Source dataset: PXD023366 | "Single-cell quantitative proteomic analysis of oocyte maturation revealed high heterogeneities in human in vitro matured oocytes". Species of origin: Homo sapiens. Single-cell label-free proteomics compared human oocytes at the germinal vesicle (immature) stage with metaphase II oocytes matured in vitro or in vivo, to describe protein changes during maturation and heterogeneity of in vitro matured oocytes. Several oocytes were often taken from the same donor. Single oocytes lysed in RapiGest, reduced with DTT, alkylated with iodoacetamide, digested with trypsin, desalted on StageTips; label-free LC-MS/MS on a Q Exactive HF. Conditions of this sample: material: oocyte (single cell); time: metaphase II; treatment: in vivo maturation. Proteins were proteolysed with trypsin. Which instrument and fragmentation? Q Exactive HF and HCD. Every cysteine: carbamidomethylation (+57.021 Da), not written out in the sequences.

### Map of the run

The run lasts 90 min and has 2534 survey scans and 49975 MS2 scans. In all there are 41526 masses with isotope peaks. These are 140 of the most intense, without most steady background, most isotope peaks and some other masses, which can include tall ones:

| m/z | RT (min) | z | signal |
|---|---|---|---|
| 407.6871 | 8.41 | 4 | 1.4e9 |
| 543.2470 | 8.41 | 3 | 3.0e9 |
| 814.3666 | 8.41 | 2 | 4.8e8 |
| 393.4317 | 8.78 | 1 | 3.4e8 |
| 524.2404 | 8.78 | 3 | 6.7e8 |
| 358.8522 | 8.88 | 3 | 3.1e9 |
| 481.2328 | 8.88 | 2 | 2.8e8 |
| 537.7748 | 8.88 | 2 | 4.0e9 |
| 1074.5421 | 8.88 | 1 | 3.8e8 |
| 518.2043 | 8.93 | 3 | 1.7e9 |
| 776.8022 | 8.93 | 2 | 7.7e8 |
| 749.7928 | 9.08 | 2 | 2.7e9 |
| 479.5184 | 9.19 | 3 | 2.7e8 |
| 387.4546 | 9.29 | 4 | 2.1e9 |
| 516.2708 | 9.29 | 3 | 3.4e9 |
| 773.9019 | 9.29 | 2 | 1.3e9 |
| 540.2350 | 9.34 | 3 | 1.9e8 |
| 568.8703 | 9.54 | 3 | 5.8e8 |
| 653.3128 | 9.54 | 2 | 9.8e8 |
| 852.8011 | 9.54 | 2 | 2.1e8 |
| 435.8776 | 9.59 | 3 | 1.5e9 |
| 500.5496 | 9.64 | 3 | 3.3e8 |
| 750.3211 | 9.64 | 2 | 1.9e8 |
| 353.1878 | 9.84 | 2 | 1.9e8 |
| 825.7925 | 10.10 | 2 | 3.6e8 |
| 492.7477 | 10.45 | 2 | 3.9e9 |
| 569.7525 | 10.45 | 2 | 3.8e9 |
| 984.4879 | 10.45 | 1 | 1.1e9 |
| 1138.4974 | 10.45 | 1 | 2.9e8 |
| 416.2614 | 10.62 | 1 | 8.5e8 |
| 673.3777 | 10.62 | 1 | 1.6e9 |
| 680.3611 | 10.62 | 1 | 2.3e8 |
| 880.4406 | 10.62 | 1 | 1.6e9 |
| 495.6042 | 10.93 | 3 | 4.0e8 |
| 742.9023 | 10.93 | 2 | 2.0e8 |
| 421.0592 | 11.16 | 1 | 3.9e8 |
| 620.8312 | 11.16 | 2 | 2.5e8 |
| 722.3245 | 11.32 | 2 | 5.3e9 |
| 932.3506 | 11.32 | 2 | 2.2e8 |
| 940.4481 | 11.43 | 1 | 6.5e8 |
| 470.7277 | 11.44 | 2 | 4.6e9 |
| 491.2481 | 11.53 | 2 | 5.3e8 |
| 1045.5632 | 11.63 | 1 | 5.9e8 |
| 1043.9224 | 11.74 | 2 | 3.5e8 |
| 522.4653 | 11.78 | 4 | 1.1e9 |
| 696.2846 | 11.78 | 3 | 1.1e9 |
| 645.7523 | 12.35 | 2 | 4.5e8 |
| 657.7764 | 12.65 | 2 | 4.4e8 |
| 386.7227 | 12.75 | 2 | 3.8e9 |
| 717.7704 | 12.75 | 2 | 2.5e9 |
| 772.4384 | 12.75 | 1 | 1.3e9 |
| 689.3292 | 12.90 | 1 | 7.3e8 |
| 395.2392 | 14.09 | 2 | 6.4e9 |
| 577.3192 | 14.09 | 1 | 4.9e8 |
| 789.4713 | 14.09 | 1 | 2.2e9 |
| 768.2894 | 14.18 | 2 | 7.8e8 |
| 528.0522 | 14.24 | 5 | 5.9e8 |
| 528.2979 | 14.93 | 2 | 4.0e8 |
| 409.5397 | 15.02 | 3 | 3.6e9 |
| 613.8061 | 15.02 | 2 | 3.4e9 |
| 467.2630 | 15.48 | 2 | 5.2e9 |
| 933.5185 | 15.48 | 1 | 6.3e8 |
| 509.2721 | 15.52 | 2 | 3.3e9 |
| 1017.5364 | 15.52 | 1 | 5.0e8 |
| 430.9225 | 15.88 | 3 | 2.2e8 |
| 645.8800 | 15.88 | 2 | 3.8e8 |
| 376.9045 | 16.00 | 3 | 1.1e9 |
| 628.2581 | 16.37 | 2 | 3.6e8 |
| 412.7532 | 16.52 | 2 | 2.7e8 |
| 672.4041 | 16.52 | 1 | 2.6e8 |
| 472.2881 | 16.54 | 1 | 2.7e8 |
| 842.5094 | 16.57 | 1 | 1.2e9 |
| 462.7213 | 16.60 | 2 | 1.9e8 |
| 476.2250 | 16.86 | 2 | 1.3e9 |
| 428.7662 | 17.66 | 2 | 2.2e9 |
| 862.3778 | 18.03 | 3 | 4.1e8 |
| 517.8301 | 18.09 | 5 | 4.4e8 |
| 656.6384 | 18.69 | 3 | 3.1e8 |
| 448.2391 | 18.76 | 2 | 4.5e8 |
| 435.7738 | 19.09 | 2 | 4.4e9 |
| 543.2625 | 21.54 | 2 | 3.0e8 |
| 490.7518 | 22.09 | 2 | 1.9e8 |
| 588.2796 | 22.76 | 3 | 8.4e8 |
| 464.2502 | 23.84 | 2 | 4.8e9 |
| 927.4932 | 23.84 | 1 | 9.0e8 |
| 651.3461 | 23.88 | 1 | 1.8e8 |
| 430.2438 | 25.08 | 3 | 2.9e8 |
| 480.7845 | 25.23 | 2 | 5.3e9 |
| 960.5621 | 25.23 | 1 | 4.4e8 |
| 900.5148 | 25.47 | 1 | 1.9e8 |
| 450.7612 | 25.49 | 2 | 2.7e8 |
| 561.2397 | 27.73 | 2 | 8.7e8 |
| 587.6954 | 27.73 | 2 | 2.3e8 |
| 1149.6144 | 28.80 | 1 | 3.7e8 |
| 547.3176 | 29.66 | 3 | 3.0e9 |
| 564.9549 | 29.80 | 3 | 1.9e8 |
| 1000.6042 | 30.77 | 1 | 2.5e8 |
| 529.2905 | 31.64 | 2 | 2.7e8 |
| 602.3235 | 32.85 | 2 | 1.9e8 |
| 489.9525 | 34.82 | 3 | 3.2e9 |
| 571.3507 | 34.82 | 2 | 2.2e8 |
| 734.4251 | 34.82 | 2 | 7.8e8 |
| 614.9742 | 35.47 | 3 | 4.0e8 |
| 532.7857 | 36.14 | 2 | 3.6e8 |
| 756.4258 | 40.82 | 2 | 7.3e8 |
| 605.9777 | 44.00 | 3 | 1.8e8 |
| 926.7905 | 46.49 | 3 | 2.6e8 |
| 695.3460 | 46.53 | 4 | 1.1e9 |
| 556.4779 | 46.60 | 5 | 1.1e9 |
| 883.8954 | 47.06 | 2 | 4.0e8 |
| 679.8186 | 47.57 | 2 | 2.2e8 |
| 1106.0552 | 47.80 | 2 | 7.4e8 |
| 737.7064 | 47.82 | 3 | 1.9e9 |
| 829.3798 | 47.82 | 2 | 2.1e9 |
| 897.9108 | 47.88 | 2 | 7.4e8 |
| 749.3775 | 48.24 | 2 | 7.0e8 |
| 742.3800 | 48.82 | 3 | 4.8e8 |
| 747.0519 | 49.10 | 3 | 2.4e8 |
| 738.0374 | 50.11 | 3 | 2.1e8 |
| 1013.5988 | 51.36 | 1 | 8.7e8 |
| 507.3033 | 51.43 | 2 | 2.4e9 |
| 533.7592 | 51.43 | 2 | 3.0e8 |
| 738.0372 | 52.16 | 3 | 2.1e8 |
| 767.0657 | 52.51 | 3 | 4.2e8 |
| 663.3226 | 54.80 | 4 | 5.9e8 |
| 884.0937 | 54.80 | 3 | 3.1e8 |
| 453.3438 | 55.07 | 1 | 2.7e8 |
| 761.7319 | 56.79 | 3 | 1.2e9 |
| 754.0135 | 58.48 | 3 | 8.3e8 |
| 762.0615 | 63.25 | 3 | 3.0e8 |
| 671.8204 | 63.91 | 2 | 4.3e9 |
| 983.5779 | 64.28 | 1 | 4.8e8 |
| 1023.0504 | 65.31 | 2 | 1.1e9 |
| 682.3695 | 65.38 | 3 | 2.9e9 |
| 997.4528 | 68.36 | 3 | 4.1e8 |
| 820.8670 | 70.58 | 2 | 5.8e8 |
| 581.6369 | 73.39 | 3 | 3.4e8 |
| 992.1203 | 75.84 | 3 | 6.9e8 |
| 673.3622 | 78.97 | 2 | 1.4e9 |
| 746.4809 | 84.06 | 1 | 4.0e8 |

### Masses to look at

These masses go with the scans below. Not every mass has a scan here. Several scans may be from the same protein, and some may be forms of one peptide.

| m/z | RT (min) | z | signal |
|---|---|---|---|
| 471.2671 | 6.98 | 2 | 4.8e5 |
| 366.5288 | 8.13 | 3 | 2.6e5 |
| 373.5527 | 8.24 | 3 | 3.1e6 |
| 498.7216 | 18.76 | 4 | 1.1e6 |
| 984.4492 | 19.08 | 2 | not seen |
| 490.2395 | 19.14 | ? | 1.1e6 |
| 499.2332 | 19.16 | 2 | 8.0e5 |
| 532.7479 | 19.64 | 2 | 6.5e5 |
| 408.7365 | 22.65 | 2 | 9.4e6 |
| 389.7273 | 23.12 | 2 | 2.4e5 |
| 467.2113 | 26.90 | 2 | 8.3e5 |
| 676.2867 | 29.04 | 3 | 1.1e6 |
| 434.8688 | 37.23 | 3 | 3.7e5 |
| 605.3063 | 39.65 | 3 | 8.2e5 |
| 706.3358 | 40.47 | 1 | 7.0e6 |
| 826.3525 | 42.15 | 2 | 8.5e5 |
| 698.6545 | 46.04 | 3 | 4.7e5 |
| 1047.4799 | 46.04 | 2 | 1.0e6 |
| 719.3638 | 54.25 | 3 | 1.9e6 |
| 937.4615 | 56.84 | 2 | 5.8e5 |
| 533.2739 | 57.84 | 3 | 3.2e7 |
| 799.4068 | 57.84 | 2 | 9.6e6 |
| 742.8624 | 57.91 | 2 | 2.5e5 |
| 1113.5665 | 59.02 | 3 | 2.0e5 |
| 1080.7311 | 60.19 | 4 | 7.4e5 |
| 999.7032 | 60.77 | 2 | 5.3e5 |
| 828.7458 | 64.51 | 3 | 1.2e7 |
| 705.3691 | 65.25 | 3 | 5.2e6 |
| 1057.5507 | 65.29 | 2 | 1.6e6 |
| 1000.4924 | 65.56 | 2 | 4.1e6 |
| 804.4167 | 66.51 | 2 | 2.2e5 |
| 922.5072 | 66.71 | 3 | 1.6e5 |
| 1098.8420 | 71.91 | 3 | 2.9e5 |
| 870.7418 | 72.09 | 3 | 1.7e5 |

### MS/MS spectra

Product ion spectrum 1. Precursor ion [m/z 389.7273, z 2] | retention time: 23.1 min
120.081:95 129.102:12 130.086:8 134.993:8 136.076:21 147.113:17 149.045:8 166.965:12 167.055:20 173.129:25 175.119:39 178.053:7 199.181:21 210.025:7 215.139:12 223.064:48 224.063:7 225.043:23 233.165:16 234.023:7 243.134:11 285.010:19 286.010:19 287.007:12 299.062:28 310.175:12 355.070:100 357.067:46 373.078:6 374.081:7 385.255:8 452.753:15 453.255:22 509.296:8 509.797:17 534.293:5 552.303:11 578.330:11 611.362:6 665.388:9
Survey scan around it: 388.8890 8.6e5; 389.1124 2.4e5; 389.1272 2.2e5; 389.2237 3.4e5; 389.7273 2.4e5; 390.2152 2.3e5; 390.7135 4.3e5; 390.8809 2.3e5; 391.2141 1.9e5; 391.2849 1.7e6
Assigned peaks: {"y1+ +K": 147.113, "y5+": 578.330, "y1-H2O+": 129.102, "y1-NH3+": 130.086, "a2+": 173.129, "imm F": 120.081}
Putative peptide: SIFNGLK (prob. 85%)

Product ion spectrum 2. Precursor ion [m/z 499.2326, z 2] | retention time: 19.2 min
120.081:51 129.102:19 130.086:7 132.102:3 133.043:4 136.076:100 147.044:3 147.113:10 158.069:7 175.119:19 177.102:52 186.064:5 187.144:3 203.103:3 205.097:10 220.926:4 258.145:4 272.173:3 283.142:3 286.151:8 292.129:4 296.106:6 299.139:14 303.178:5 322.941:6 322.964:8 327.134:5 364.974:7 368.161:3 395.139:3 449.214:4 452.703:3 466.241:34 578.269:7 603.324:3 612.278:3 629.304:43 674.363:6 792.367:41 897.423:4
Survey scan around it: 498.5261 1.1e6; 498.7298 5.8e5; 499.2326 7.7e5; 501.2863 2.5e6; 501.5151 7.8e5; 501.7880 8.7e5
Assigned peaks: {"y1+ +R": 175.119, "y2+ +Q": 303.178, "y3+ +Y": 466.241, "y4+ +Y": 629.304, "y5+ +Y": 792.367, "b2+ +GF": 205.097, "b3+ +Y": 368.161, "y2-NH3+": 286.151, "y3-NH3+": 449.214, "y4-NH3+": 612.278, "a2+": 177.102, "internal YQ": 292.129, "internal YY-CO": 299.139, "internal YY": 327.134, "imm F": 120.081, "imm Y": 136.076}
Putative peptide: GFYYYQR as its M+1 isotope (prob. 85%) or CYAFSPPR (prob. 10%)
Another sequence also explains some of the peaks.

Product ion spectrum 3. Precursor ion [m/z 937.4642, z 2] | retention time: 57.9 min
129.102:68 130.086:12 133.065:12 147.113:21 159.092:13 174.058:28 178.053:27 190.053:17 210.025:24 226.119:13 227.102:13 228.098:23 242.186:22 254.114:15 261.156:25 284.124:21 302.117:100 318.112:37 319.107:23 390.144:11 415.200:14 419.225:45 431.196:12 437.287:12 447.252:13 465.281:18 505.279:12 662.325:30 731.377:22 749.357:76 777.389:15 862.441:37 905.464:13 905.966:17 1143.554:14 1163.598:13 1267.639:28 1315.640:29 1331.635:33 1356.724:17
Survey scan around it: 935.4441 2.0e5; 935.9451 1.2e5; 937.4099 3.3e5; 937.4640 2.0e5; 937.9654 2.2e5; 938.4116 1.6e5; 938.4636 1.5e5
Assigned peaks: {"y1+ +K": 147.113, "y2+ +N": 261.156, "y4+ +ML": 505.279, "y6+ +PE": 731.377, "y11+": 1331.635, "b1+ +(ac)-M": 174.058, "b2+ +Q": 302.117, "b3+ +L": 415.200, "b9+": 1143.554, "y1-H2O+": 129.102, "y1-NH3+": 130.086, "y11-CH4SO+": 1267.639, "precursor-CH4SO++": 905.464, "precursor-CH4SO++ M+1": 905.966}
Putative peptide: (ac)-MQLKPM(ox)EINPEMLNK (prob. 70%) or (ac)-M(ox)QLKPMEINPEMLNK (prob. 25%)
Same sequence; the site is what is uncertain.

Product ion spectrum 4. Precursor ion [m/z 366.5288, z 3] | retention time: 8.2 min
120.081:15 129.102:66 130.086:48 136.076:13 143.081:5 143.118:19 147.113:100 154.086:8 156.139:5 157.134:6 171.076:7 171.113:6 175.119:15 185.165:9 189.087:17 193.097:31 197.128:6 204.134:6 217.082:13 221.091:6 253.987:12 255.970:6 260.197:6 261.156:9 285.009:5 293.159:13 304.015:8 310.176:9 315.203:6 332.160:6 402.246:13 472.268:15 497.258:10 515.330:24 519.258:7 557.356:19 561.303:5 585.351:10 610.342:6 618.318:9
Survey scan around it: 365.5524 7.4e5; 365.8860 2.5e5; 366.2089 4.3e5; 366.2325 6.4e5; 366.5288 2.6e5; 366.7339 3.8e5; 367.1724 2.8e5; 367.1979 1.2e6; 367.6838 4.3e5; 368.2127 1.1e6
Assigned peaks: {"y1+ +R": 175.119, "y5+": 497.258, "y6+ +L": 610.342}
Putative peptide: VTSEALGHAGR (prob. 80%)

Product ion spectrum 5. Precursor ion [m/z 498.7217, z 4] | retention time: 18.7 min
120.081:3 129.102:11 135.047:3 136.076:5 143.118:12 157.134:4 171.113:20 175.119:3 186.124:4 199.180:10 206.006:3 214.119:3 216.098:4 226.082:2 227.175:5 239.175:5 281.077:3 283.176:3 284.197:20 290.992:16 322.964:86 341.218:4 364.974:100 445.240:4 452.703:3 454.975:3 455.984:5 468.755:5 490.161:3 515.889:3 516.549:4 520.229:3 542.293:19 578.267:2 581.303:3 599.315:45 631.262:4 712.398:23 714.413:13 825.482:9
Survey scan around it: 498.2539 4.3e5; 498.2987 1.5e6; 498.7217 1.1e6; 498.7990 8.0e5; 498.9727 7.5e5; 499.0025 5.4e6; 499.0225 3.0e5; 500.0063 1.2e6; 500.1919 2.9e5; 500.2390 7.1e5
Assigned peaks: {"y1+ +R": 175.119, "y4+ +GQC": 520.229, "y5-H2O+": 631.262, "b2-H2O+": 226.082, "a2+": 216.098}
Putative peptide: NEAIQAAHDAVAQEGQCR with an aluminium ion in place of three protons (+23.958 Da) (unlocalised) (prob. 30%)

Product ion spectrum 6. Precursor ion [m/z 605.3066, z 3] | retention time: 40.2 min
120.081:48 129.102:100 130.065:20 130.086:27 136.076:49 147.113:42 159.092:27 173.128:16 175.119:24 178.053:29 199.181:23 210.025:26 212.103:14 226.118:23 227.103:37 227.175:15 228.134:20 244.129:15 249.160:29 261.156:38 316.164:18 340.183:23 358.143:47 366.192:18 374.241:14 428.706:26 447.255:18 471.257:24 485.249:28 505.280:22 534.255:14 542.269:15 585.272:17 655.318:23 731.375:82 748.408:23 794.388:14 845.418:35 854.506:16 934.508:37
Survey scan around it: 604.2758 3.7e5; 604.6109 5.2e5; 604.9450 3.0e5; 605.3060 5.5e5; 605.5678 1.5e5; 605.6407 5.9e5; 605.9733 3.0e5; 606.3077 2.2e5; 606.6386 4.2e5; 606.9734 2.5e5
Assigned peaks: {"y1+ +K": 147.113, "y2+ +N": 261.156, "y3+ +L": 374.241, "y4+ +M": 505.280, "y6+ +PE": 731.375, "y6++": 366.192, "y7+ +N": 845.418, "b7++": 428.706, "b8++ +I": 485.249, "b9++ +N": 542.269, "b11++ +PE": 655.318, "y1-H2O+": 129.102, "y1-NH3+": 130.086, "y2-NH3+": 244.129, "b2-CH4SO+": 212.103, "internal PEM": 358.143, "internal PEMLN": 585.272}
Putative peptide: M(ox)QLKPME(-h2o)INPEMLNK (prob. 40%) or MQLKPM(ox)E(-h2o)INPEMLNK (prob. 40%)
Same sequence; the site is what is uncertain.

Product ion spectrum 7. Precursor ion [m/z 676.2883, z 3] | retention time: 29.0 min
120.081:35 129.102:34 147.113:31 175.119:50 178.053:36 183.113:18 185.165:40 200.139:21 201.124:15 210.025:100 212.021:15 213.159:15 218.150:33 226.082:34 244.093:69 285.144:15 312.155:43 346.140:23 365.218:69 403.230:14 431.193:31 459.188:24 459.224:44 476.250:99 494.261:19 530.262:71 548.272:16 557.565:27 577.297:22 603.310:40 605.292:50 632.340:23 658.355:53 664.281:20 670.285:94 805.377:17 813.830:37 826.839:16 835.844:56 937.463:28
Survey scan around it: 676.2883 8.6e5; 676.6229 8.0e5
Assigned peaks: {"y1+ +R": 175.119, "y3+ +VE": 403.230, "y5+ +AE": 603.310, "y15++": 835.844, "y15+++": 557.565, "b2+ +EN": 244.093, "y15-H2O++": 826.839, "b2-H2O+": 226.082, "precursor-H2O+++": 670.285}
Putative peptide: ENLPENVTASESDAEVER and a calcium ion in place of two protons (+37.947 Da), position not fixed by the fragments (prob. 40%)

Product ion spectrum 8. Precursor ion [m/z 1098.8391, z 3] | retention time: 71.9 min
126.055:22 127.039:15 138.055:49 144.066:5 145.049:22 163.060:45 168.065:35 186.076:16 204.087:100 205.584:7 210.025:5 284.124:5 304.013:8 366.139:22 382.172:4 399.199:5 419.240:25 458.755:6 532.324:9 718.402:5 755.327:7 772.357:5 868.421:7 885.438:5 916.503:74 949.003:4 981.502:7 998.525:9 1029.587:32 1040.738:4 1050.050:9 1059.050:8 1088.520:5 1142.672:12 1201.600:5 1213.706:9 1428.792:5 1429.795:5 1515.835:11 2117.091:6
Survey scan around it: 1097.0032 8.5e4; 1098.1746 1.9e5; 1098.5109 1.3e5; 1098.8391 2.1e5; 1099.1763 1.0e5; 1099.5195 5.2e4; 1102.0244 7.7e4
Assigned peaks: no assignments
Putative peptide: unknown

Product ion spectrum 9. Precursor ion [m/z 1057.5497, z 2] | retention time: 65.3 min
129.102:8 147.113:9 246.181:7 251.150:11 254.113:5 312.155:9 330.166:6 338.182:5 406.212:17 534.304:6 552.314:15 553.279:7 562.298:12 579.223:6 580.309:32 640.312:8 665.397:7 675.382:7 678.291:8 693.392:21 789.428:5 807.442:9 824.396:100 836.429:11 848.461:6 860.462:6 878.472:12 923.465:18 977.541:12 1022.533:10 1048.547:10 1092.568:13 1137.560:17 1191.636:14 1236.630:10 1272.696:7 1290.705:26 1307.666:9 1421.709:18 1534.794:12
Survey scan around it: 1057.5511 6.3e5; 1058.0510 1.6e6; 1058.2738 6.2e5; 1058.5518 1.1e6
Assigned peaks: {"y1+ +K": 147.113, "y2+ +V": 246.181, "y3+ +C": 406.212, "y4+ +F": 553.279, "y5+ +S": 640.312, "y7+ +PS": 824.396, "y8+ +V": 923.465, "y9+ +V": 1022.533, "y10+ +D": 1137.560, "y11+ +V": 1236.630, "y12+ +A": 1307.666, "y13+ +N": 1421.709, "y14+ +L": 1534.794, "y15++ +H": 836.429, "b3+ +EIS": 330.166, "b5+ +LH": 580.309, "b6+ +L": 693.392, "b7+ +N": 807.442, "b8+ +A": 878.472, "b9+ +V": 977.541, "b10+ +D": 1092.568, "b11+ +V": 1191.636, "b12+ +V": 1290.705, "y1-H2O+": 129.102, "b3-H2O+": 312.155, "b5-H2O+": 562.298, "b6-H2O+": 675.382, "b7-H2O+": 789.428, "b8-H2O+": 860.462, "b12-H2O+": 1272.696, "a5+": 552.314, "a6+": 665.397, "precursor-H2O++": 1048.547, "internal LH": 251.150, "internal SLH": 338.182, "internal PSSFC": 579.223, "internal PSSFCV": 678.291}
Putative peptide: EISLHLNAVDVVPSSFCVK (prob. 99%)

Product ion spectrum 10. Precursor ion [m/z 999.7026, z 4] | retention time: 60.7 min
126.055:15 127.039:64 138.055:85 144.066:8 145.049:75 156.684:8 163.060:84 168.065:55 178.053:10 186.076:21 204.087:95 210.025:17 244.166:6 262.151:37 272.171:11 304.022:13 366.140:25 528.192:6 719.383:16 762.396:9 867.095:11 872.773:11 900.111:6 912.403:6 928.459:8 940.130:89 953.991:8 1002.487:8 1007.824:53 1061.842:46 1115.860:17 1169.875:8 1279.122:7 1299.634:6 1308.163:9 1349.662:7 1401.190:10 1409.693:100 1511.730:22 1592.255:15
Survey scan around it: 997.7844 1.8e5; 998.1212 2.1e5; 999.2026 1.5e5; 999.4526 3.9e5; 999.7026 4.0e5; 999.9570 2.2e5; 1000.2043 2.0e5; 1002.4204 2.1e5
Assigned peaks: no assignments
Putative peptide: unidentified

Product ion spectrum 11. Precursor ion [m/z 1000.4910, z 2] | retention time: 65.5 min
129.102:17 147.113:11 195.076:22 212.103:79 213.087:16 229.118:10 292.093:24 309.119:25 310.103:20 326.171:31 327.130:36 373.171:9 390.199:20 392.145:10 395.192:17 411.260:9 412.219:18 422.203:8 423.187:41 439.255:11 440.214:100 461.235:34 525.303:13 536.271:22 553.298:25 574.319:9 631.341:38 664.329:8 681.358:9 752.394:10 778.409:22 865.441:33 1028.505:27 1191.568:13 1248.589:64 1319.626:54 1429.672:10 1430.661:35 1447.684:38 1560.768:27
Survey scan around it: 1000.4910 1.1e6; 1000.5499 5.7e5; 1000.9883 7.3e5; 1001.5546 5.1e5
Assigned peaks: {"y1+ +K": 147.113, "y3+ +NE": 390.199, "y4+ +A": 461.235, "y5+ +L": 574.319, "y6+ +G": 631.341, "y7+ +F": 778.409, "y8+ +S": 865.441, "y9+ +Y": 1028.505, "y10+ +Y": 1191.568, "y11+ +G": 1248.589, "y12+ +A": 1319.626, "y13+ +Q": 1447.684, "y14+ +I": 1560.768, "b2+ +NP": 212.103, "b3+ +D": 327.130, "b4+ +L": 440.214, "b5+ +I": 553.298, "b6+ +Q": 681.358, "b7+ +A": 752.394, "y1-H2O+": 129.102, "y3-NH3+": 373.171, "y13-H2O+": 1429.672, "y13-NH3+": 1430.661, "b2-NH3+": 195.076, "b3-H2O+": 309.119, "b3-NH3+": 310.103, "b4-H2O+": 422.203, "b4-NH3+": 423.187, "b5-NH3+": 536.271, "b6-NH3+": 664.329, "a4+": 412.219, "a5+": 525.303, "internal PD": 213.087, "internal DL": 229.118, "internal PDL": 326.171, "internal PDLI": 439.255}
Putative peptide: NPDLIQAGYYSFGLANEK (prob. 99%)

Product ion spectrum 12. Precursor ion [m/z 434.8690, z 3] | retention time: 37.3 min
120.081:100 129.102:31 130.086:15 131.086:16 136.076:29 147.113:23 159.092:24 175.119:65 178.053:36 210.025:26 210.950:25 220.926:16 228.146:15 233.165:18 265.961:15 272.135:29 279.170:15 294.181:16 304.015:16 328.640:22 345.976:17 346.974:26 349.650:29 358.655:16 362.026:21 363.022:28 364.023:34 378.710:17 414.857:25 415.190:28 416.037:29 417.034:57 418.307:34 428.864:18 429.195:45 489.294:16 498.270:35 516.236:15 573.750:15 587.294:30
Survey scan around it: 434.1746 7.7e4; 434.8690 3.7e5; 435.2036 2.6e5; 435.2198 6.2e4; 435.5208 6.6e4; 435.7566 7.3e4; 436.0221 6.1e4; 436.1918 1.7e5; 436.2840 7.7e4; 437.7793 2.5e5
Assigned peaks: no assignments
Putative peptide: unidentified

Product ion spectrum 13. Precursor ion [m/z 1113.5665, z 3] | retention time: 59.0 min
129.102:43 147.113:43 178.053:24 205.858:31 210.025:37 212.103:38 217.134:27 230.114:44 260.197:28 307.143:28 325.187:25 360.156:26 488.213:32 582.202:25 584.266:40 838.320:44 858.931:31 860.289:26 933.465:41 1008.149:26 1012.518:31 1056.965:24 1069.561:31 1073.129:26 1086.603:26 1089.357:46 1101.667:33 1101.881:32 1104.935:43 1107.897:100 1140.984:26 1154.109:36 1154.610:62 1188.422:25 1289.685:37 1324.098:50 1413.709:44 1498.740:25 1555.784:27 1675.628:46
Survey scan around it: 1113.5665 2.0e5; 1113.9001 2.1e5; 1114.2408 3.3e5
Assigned peaks: {"y1+ +K": 147.113, "y2+ +L": 260.197, "y9+": 933.465, "y12+ +DKL": 1289.685, "y16++": 858.931, "y19++ +HAV": 1012.518, "y22++ +GLI": 1154.109, "y29++": 1498.740, "b2+ +QT": 230.114, "y1-H2O+": 129.102, "b2-H2O+": 212.103, "b3-H2O+": 325.187, "b6-NH3+": 584.266, "precursor-NH3+++": 1107.897, "y22++ M+1": 1154.610}
Putative peptide: QTIGNSCGTIGLIHAVANNQDKLGFED(-h2o)GSVLK (prob. 15%) or QTIGNSCGTIGLIHAVANNQDKLGFEDGS(-h2o)VLK (prob. 10%) or QTIGNSCGTIGLIHAVANNQDKLGFE(-h2o)DGSVLK (prob. 10%)
Same sequence; the site is what is uncertain.

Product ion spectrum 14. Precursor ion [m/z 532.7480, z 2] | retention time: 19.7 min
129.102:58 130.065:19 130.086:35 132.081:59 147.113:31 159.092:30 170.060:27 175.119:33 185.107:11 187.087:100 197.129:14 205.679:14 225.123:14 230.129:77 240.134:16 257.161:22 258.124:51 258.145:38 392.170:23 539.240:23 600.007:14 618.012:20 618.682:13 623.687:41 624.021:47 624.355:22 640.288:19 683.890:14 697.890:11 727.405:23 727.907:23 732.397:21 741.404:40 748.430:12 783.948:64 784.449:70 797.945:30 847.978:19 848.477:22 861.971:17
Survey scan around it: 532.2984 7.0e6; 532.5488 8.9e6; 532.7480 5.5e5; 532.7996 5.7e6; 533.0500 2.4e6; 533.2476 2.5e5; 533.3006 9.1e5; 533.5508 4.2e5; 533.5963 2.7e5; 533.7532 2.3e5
Assigned peaks: {"y1+ +R": 175.119, "y3+ +GC": 392.170, "y4+ +F": 539.240, "y5+ +T": 640.288, "b2-H2O+": 225.123}
Putative peptide: ELE(-h2o)ATFGCR (prob. 20%) or E(-h2o)LEATFGCR (prob. 15%)
Same sequence; the site is what is uncertain.

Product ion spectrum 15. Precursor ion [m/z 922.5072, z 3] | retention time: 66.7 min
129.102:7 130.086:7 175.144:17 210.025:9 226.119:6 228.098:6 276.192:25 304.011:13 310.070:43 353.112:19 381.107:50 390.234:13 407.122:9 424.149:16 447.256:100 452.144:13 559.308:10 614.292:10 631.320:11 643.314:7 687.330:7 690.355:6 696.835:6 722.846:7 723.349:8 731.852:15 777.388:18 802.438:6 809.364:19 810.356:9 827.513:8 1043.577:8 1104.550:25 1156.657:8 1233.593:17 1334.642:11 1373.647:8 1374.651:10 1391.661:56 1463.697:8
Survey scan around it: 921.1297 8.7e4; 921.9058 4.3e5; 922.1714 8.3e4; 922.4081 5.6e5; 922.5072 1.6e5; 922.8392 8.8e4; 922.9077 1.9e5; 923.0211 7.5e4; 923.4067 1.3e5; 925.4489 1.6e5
Assigned peaks: {"y5+": 559.308, "y9+": 1043.577, "y10+ +L": 1156.657, "y1-H2O+": 129.102, "y1-NH3+": 130.086}
Putative peptide: VPSEESTTLVQNPLLLLENKPSVEK as its M+1 isotope (prob. 60%)

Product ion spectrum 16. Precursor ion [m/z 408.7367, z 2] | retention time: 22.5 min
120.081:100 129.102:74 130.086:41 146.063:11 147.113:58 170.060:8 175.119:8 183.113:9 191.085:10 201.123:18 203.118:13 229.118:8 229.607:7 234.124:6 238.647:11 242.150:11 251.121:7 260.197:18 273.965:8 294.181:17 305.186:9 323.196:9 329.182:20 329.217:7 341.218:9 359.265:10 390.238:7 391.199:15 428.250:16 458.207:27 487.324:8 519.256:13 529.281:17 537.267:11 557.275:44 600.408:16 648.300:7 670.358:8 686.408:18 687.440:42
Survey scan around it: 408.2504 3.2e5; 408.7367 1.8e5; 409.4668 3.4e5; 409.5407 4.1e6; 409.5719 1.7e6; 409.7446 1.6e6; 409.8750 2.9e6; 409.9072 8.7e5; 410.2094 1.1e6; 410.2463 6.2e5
Assigned peaks: {"y1+ +K": 147.113, "y2+ +I": 260.197, "y3+ +V": 359.265, "y4+ +Q": 487.324, "y5+ +L": 600.408, "b4+": 458.207, "b5+ +V": 557.275, "b6+ +I": 670.358, "y1-H2O+": 129.102, "y1-NH3+": 130.086, "a5+": 529.281, "internal LQV": 341.218}
Putative peptide: M(ox)S(-h2o)LQVIK (prob. 90%)

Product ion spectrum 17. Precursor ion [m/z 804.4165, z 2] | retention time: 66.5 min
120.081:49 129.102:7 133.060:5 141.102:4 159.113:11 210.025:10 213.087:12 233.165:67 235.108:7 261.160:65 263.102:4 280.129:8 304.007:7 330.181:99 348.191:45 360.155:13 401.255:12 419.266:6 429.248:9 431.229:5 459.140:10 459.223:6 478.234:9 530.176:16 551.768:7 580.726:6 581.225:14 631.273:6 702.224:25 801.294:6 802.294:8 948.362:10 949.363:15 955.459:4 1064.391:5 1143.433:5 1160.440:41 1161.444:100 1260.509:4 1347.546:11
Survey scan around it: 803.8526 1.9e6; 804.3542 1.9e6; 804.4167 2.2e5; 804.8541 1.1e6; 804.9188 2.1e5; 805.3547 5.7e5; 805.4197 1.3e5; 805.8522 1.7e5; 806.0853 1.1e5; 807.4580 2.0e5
Assigned peaks: {"y1+ +N": 133.060, "y2+ +F": 280.129, "b8+": 955.459, "b8++": 478.234, "b9++ +F": 551.768, "y2-NH3+": 263.102, "imm F": 120.081}
Putative peptide: VDDKVNFHFILFN (prob. 65%)

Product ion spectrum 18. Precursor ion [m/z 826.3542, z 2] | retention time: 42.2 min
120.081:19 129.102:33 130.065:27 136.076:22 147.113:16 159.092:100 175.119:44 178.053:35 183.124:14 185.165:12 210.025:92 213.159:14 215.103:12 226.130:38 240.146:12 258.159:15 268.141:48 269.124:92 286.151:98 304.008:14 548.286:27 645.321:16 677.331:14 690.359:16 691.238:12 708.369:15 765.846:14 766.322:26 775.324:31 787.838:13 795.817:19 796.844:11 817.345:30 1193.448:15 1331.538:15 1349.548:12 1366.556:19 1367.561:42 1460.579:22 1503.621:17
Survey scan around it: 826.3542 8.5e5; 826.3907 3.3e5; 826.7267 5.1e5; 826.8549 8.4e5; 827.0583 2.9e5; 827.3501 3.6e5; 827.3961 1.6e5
Assigned peaks: {"y1+ +R": 175.119, "y4+ +MLE": 548.286, "y5+ +E": 677.331, "y11+": 1366.556, "b2+ +ER": 286.151, "b6+": 708.369, "b2-H2O+": 268.141, "b2-NH3+": 269.124, "b6-H2O+": 690.359, "a2+": 258.159, "precursor-H2O++": 817.345, "internal DV": 215.103}
Putative peptide: ERPPLDVDEMLER + an iron(III) ion in place of three protons (+52.911 Da) (site open) (prob. 40%)

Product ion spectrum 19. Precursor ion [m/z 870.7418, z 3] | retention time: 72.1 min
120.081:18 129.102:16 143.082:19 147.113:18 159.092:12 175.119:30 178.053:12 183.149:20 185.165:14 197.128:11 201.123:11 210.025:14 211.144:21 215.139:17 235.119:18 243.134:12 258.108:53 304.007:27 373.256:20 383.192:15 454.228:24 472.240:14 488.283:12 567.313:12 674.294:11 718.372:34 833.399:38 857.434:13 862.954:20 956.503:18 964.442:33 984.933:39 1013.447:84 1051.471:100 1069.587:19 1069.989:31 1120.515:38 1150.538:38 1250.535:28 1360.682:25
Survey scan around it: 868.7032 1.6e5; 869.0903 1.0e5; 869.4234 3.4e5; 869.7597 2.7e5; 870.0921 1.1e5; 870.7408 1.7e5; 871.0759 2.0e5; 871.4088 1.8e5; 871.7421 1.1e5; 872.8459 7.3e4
Assigned peaks: {"y1+ +R": 175.119, "y3+ +VV": 373.256, "y4+ +D": 488.283, "y6+ +TE": 718.372, "y7+ +D": 833.399, "y8+ +M": 964.442, "y9+ +S": 1051.471, "y10+ +V": 1150.538, "y12+ +PL": 1360.682, "y17++": 984.933, "y18++ +G": 1013.447, "y19++ +L": 1069.989, "y20++ +T": 1120.515, "b2+ +AA": 143.082, "b3+ +D": 258.108, "b5+ +LT": 472.240, "b12+": 1250.535, "b5-H2O+": 454.228, "b6-H2O+": 567.313, "internal PL-CO": 183.149, "internal LT-H2O": 197.128, "internal PL": 211.144, "internal LT": 215.139}
Putative peptide: AADLTLGPEACEPLVSMDTEDVVR and a sodium ion in place of a proton (+21.982 Da), position not fixed by the fragments (prob. 90%)

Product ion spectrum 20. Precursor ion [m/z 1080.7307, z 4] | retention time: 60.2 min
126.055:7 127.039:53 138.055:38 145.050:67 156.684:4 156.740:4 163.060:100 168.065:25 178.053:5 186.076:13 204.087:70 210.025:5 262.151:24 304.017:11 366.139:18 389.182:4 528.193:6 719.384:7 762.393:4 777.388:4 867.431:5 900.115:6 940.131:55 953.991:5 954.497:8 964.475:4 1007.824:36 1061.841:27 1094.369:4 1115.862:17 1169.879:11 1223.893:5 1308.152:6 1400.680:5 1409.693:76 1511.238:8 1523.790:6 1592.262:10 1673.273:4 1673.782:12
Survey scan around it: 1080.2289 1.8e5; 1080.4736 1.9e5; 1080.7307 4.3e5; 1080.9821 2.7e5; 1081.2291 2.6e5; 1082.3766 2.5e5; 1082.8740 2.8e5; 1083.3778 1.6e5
Assigned peaks: no assignments
Putative peptide: none found

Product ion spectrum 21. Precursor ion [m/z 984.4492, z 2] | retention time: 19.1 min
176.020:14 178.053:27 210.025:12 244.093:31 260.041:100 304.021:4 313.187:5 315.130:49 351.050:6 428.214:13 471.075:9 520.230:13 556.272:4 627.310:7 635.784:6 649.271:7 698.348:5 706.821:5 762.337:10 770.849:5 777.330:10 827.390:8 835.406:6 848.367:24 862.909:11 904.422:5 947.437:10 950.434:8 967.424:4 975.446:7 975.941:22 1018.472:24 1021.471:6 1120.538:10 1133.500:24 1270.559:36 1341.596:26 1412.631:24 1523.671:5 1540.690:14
Assigned peaks: {"y4+": 520.230, "y5+ +E": 649.271, "y6+ +Q": 777.330, "y7+ +A": 848.367, "y8+ +V": 947.437, "y9+ +A": 1018.472, "y10+ +D": 1133.500, "y11+ +H": 1270.559, "y11++": 635.784, "y12+ +A": 1341.596, "y13+ +A": 1412.631, "y13++": 706.821, "y14+ +Q": 1540.690, "y14++": 770.849, "y15++ +I": 827.390, "y16++ +A": 862.909, "b2+ +NE": 244.093, "b3+ +A": 315.130, "b4+ +I": 428.214, "b5+ +Q": 556.272, "b6+ +A": 627.310, "b7+ +A": 698.348, "b8+ +H": 835.406, "b9+ +D": 950.434, "b10+ +A": 1021.471, "b11+ +V": 1120.538, "y14-NH3+": 1523.671, "y14-NH3++": 762.337, "precursor-H2O++": 975.446, "precursor-NH3++": 975.941, "internal AIQ": 313.187}
Putative peptide: NEAIQAAHDAVAQEGQCR (prob. 90%)

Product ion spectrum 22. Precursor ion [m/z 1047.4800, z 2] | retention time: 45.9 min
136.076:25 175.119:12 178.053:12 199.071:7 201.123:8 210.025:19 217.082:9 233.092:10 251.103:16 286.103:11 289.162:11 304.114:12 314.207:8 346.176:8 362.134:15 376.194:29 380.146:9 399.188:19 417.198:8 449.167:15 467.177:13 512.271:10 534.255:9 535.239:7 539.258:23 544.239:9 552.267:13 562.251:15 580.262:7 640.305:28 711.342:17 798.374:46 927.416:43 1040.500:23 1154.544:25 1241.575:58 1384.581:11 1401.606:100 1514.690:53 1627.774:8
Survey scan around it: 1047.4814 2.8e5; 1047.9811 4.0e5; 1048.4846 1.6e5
Assigned peaks: {"y1+ +R": 175.119, "y2+ +N": 289.162, "y3+ +S": 376.194, "y4+ +Y": 539.258, "y5+ +T": 640.305, "y6+ +A": 711.342, "y7+ +S": 798.374, "y8+ +E": 927.416, "y9+ +L": 1040.500, "y10+ +N": 1154.544, "y11+ +S": 1241.575, "y12+ +C": 1401.606, "y13+ +L": 1514.690, "y14+ +L": 1627.774, "b2+ +YS": 251.103, "b3+ +E": 380.146, "b4+ +S": 467.177, "b5+ +L": 580.262, "y12-NH3+": 1384.581, "b2-H2O+": 233.092, "b3-H2O+": 362.134, "b4-H2O+": 449.167, "b5-H2O+": 562.251, "a5+": 552.267, "internal SE-H2O": 199.071, "internal SL": 201.123, "internal SE": 217.082, "internal SES-H2O": 286.103, "internal SES": 304.114, "internal SLL": 314.207, "internal SESL": 417.198, "imm Y": 136.076}
Putative peptide: YSESLLCSNLESATYSNR (prob. 99%)

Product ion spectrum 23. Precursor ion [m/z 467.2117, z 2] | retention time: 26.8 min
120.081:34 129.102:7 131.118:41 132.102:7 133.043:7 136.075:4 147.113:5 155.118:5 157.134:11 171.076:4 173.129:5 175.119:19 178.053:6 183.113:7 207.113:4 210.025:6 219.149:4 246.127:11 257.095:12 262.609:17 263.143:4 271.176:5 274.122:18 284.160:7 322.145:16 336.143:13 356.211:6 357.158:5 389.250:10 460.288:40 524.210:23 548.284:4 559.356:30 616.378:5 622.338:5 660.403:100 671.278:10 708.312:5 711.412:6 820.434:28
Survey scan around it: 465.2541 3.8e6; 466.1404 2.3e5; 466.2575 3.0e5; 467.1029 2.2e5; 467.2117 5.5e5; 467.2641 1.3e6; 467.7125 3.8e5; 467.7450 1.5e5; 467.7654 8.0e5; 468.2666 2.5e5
Assigned peaks: {"y1+ +I": 132.102, "y2+ +M": 263.143, "b5+": 524.210, "b5++": 262.609, "b6+ +F": 671.278, "b6++": 336.143, "imm F": 120.081}
Putative peptide: PSSHDFMI (prob. 30%)

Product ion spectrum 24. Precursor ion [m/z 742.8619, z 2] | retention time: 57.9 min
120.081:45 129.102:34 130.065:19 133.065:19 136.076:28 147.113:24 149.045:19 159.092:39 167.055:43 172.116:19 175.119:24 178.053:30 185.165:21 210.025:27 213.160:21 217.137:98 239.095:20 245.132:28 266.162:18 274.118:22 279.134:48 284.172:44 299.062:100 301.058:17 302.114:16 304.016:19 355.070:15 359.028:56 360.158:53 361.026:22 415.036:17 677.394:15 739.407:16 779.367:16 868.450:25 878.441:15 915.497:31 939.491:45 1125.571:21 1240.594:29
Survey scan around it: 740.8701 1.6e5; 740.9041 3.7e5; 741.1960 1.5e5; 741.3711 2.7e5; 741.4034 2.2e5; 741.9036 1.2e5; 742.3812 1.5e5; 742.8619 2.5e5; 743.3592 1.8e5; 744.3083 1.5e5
Assigned peaks: {"y1+ +K": 147.113, "y2+ +H": 284.172, "y6+": 739.407, "y7+ +E": 868.450, "y8+ +A": 939.491, "y9+ +W": 1125.571, "y10+ +D": 1240.594, "b2+ +ML": 245.132, "b3+ +D": 360.158, "y1-H2O+": 129.102, "y2-H2O+": 266.162, "a2+": 217.137, "imm W": 159.092}
Putative peptide: MLDWAEDNLIHK (prob. 99%)

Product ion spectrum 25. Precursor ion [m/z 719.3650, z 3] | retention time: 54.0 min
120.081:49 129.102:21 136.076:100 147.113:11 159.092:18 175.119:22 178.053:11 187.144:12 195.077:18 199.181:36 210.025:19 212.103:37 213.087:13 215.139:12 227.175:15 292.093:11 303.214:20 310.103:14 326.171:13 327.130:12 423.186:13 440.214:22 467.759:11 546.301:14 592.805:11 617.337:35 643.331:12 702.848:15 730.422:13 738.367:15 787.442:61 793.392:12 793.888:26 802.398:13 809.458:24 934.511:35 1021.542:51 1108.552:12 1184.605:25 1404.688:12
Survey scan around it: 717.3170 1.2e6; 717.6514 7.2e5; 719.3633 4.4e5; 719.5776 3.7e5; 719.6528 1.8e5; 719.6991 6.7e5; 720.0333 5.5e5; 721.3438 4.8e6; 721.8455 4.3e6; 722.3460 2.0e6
Relative to scan 11, this peptide measures about 156.11 Da heavier. The peaks in common include that scan's b2+, b3+ and b4+. Shifted by that mass: that scan's y1+ to 303.214 (y2+ here), y3+ to 546.301 (y4+ here), y4+ to 617.337 (y5+ here), y5+ to 730.422 (y6+ here), y6+ to 787.442 (y7+ here).
Assigned peaks: {"y1+ +R": 175.119, "y2+ +K": 303.214, "y4+ +NE": 546.301, "y5+ +A": 617.337, "y6+ +L": 730.422, "y7+ +G": 787.442, "y8+ +F": 934.511, "y8++": 467.759, "y9+ +S": 1021.542, "y10+ +Y": 1184.605, "y10++": 592.805, "y12+ +GY": 1404.688, "y12++": 702.848, "y13++ +A": 738.367, "y14++ +Q": 802.398, "b2+ +NP": 212.103, "b3+ +D": 327.130, "b4+ +L": 440.214, "y14-H2O++": 793.392, "y14-NH3++": 793.888, "b2-NH3+": 195.077, "b3-NH3+": 310.103, "b4-NH3+": 423.186, "internal LI-CO": 199.181, "internal PD": 213.087, "internal LI": 227.175, "internal PDL": 326.171, "imm F": 120.081, "imm Y": 136.076}
Putative peptide: NPDLIQAGYYSFGLANEKR (prob. 99%)

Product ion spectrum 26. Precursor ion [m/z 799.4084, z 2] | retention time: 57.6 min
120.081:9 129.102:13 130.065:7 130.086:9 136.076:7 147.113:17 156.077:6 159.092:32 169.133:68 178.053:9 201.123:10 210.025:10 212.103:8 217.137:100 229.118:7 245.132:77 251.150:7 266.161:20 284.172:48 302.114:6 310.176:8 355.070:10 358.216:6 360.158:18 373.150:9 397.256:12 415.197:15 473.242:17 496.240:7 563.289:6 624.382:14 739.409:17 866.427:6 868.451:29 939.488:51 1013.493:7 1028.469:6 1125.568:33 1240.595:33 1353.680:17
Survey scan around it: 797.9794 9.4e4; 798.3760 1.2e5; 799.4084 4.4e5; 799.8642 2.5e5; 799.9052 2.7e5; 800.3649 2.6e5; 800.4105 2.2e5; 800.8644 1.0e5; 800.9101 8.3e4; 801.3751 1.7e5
Against scan 24, the neutral mass is about 113.09 Da heavier. Recurring here: that scan's y1+, y2+, y6+, y7+, y8+, y9+ and y10+. Moved by the same mass: that scan's b2+ to 358.216 (b3+ here), b3+ to 473.242 (b4+ here).
Assigned peaks: {"y1+ +K": 147.113, "y2+ +H": 284.172, "y3+ +I": 397.256, "y5+ +NL": 624.382, "y6+ +D": 739.409, "y7+ +E": 868.451, "y8+ +A": 939.488, "y9+ +W": 1125.568, "y9++": 563.289, "y10+ +D": 1240.595, "y11+ +L": 1353.680, "b2+ +LM": 245.132, "b3+ +L": 358.216, "b4+ +D": 473.242, "y1-H2O+": 129.102, "y1-NH3+": 130.086, "y2-H2O+": 266.161, "a2+": 217.137, "internal LD-CO": 201.123, "internal LD": 229.118, "internal IH": 251.150, "internal DW": 302.114, "internal MLD": 360.158, "internal DWA": 373.150, "internal LDW": 415.197, "imm W": 159.092}
Putative peptide: LMLDWAEDNLIHK (prob. 99%)

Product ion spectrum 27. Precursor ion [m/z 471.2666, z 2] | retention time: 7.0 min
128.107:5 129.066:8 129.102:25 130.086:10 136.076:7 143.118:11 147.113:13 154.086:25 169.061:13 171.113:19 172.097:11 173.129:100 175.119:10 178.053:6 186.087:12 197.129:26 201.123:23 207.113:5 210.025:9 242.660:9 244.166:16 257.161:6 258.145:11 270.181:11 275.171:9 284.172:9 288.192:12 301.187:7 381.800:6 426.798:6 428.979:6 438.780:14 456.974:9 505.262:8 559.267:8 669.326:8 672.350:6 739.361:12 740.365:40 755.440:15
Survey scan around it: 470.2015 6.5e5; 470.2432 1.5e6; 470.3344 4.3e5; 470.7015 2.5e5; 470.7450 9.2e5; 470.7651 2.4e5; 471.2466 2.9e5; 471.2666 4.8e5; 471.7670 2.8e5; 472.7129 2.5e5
Assigned peaks: {"y1+ +K": 147.113, "y4+ +HQM(ox)": 559.267, "y5+ +I": 672.350, "b2+ +VA": 171.113, "b3+ +V": 270.181, "y1-H2O+": 129.102, "y1-NH3+": 130.086, "a2+": 143.118}
Putative peptide: VAVIHQM(ox)K (prob. 85%) or VAVIHM(ox)QK (prob. 5%)
These differ by one swap of neighbours.

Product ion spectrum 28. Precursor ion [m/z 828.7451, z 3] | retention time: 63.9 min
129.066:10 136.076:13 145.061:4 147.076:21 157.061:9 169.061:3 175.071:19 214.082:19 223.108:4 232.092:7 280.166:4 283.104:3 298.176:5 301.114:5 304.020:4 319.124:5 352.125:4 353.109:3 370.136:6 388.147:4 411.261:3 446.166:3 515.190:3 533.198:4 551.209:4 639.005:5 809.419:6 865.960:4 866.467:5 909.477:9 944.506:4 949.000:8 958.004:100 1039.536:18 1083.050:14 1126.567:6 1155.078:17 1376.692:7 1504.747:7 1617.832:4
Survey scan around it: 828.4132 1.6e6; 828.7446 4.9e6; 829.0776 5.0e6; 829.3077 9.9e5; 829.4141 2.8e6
Assigned peaks: {"y12+": 1504.747, "y13+ +L": 1617.832, "y13++": 809.419, "y15++ +TV": 909.477, "b21++": 1155.078}
Putative peptide: STTAFSATVLNVTCLSCLPRER as its M+1 isotope (prob. 60%)

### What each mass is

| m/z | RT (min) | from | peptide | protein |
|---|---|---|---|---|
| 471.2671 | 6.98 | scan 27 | VAVIHQM(ox)K | EFL1 |
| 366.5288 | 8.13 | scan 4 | VTSEALGHAGR (uncertain) | CRPPA, if the peptide is right |
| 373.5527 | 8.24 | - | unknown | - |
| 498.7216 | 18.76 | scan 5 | NEAIQAAHDAVAQEGQCR + an aluminium ion in place of three protons (+23.958 Da) (site open) (only a guess) | UCHL1, if the peptide is right |
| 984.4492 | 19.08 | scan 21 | NEAIQAAHDAVAQEGQCR | UCHL1 |
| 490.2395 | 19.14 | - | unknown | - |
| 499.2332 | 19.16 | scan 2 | GFYYYQR as its M+1 isotope | OPA1 |
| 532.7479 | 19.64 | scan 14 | ELE(-h2o)ATFGCR (only a guess) | NLRP2 (or a close relative), if the peptide is right |
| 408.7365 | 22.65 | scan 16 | M(ox)S(-h2o)LQVIK | NLRP2 |
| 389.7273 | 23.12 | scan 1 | SIFNGLK | CRPPA |
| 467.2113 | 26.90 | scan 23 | PSSHDFMI (only a guess) | NLRP2, if the peptide is right |
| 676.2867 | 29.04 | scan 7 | ENLPENVTASESDAEVER and a calcium ion in place of two protons (+37.947 Da), position not fixed by the fragments (only a guess) | NLRP2, if the peptide is right |
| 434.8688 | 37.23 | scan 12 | unknown | - |
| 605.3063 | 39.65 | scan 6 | M(ox)QLKPME(-h2o)INPEMLNK (site uncertain) | UCHL1 |
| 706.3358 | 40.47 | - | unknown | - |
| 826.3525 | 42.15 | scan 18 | ERPPLDVDEMLER with an iron(III) ion in place of three protons (+52.911 Da); the site is not settled (only a guess) | NLRP2, if the peptide is right |
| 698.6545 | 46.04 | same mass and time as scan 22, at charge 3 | YSESLLCSNLESATYSNR | TOMM34 |
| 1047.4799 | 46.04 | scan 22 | YSESLLCSNLESATYSNR | TOMM34 |
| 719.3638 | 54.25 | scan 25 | NPDLIQAGYYSFGLANEKR | NLRP2 |
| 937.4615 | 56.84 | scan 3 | (ac)-MQLKPM(ox)EINPEMLNK (site uncertain) | UCHL1 |
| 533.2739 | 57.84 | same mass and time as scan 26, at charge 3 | LMLDWAEDNLIHK | NLRP2 |
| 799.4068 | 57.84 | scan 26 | LMLDWAEDNLIHK | NLRP2 |
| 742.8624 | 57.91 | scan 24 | MLDWAEDNLIHK | NLRP2 |
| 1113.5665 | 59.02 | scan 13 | QTIGNSCGTIGLIHAVANNQDKLGFED(-h2o)GSVLK (only a guess) | UCHL1, if the peptide is right |
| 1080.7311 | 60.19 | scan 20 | unknown | - |
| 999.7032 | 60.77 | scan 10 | unknown | - |
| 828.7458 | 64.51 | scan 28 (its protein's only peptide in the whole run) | STTAFSATVLNVTCLSCLPRER as its M+1 isotope (uncertain) | IGSF10, if the peptide is right (rests on one peptide) |
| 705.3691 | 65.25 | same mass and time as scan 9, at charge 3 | EISLHLNAVDVVPSSFCVK | NLRP2 |
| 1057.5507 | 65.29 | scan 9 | EISLHLNAVDVVPSSFCVK | NLRP2 |
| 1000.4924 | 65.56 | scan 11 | NPDLIQAGYYSFGLANEK | NLRP2 |
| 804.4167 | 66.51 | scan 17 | VDDKVNFHFILFN (uncertain) | UCHL1, if the peptide is right |
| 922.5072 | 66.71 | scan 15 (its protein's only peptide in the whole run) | VPSEESTTLVQNPLLLLENKPSVEK as its M+1 isotope (uncertain) | IGSF10, if the peptide is right (rests on one peptide) |
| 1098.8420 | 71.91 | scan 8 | unknown | - |
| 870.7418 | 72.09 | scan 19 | AADLTLGPEACEPLVSMDTEDVVR with a sodium ion in place of a proton (+21.982 Da); the site is not settled | ZP3 |

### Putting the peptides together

- Scans 3, 6 and 21: 2 peptides of Ubiquitin carboxyl-terminal hydrolase isozyme L1 (UCHL1, P09936). These scans cover residues 1-15 and 136-153 of its 223 residues. Scans 5, 13 and 17 may belong here too.
- Scans 9, 11, 16, 24, 25 and 26: 6 peptides of NACHT, LRR and PYD domains-containing protein 2 (NLRP2, Q9NX02). These scans cover residues 226-238, 547-565, 627-645 and 653-659 of its 1062 residues. Scans 7, 14, 18 and 23 may belong here too.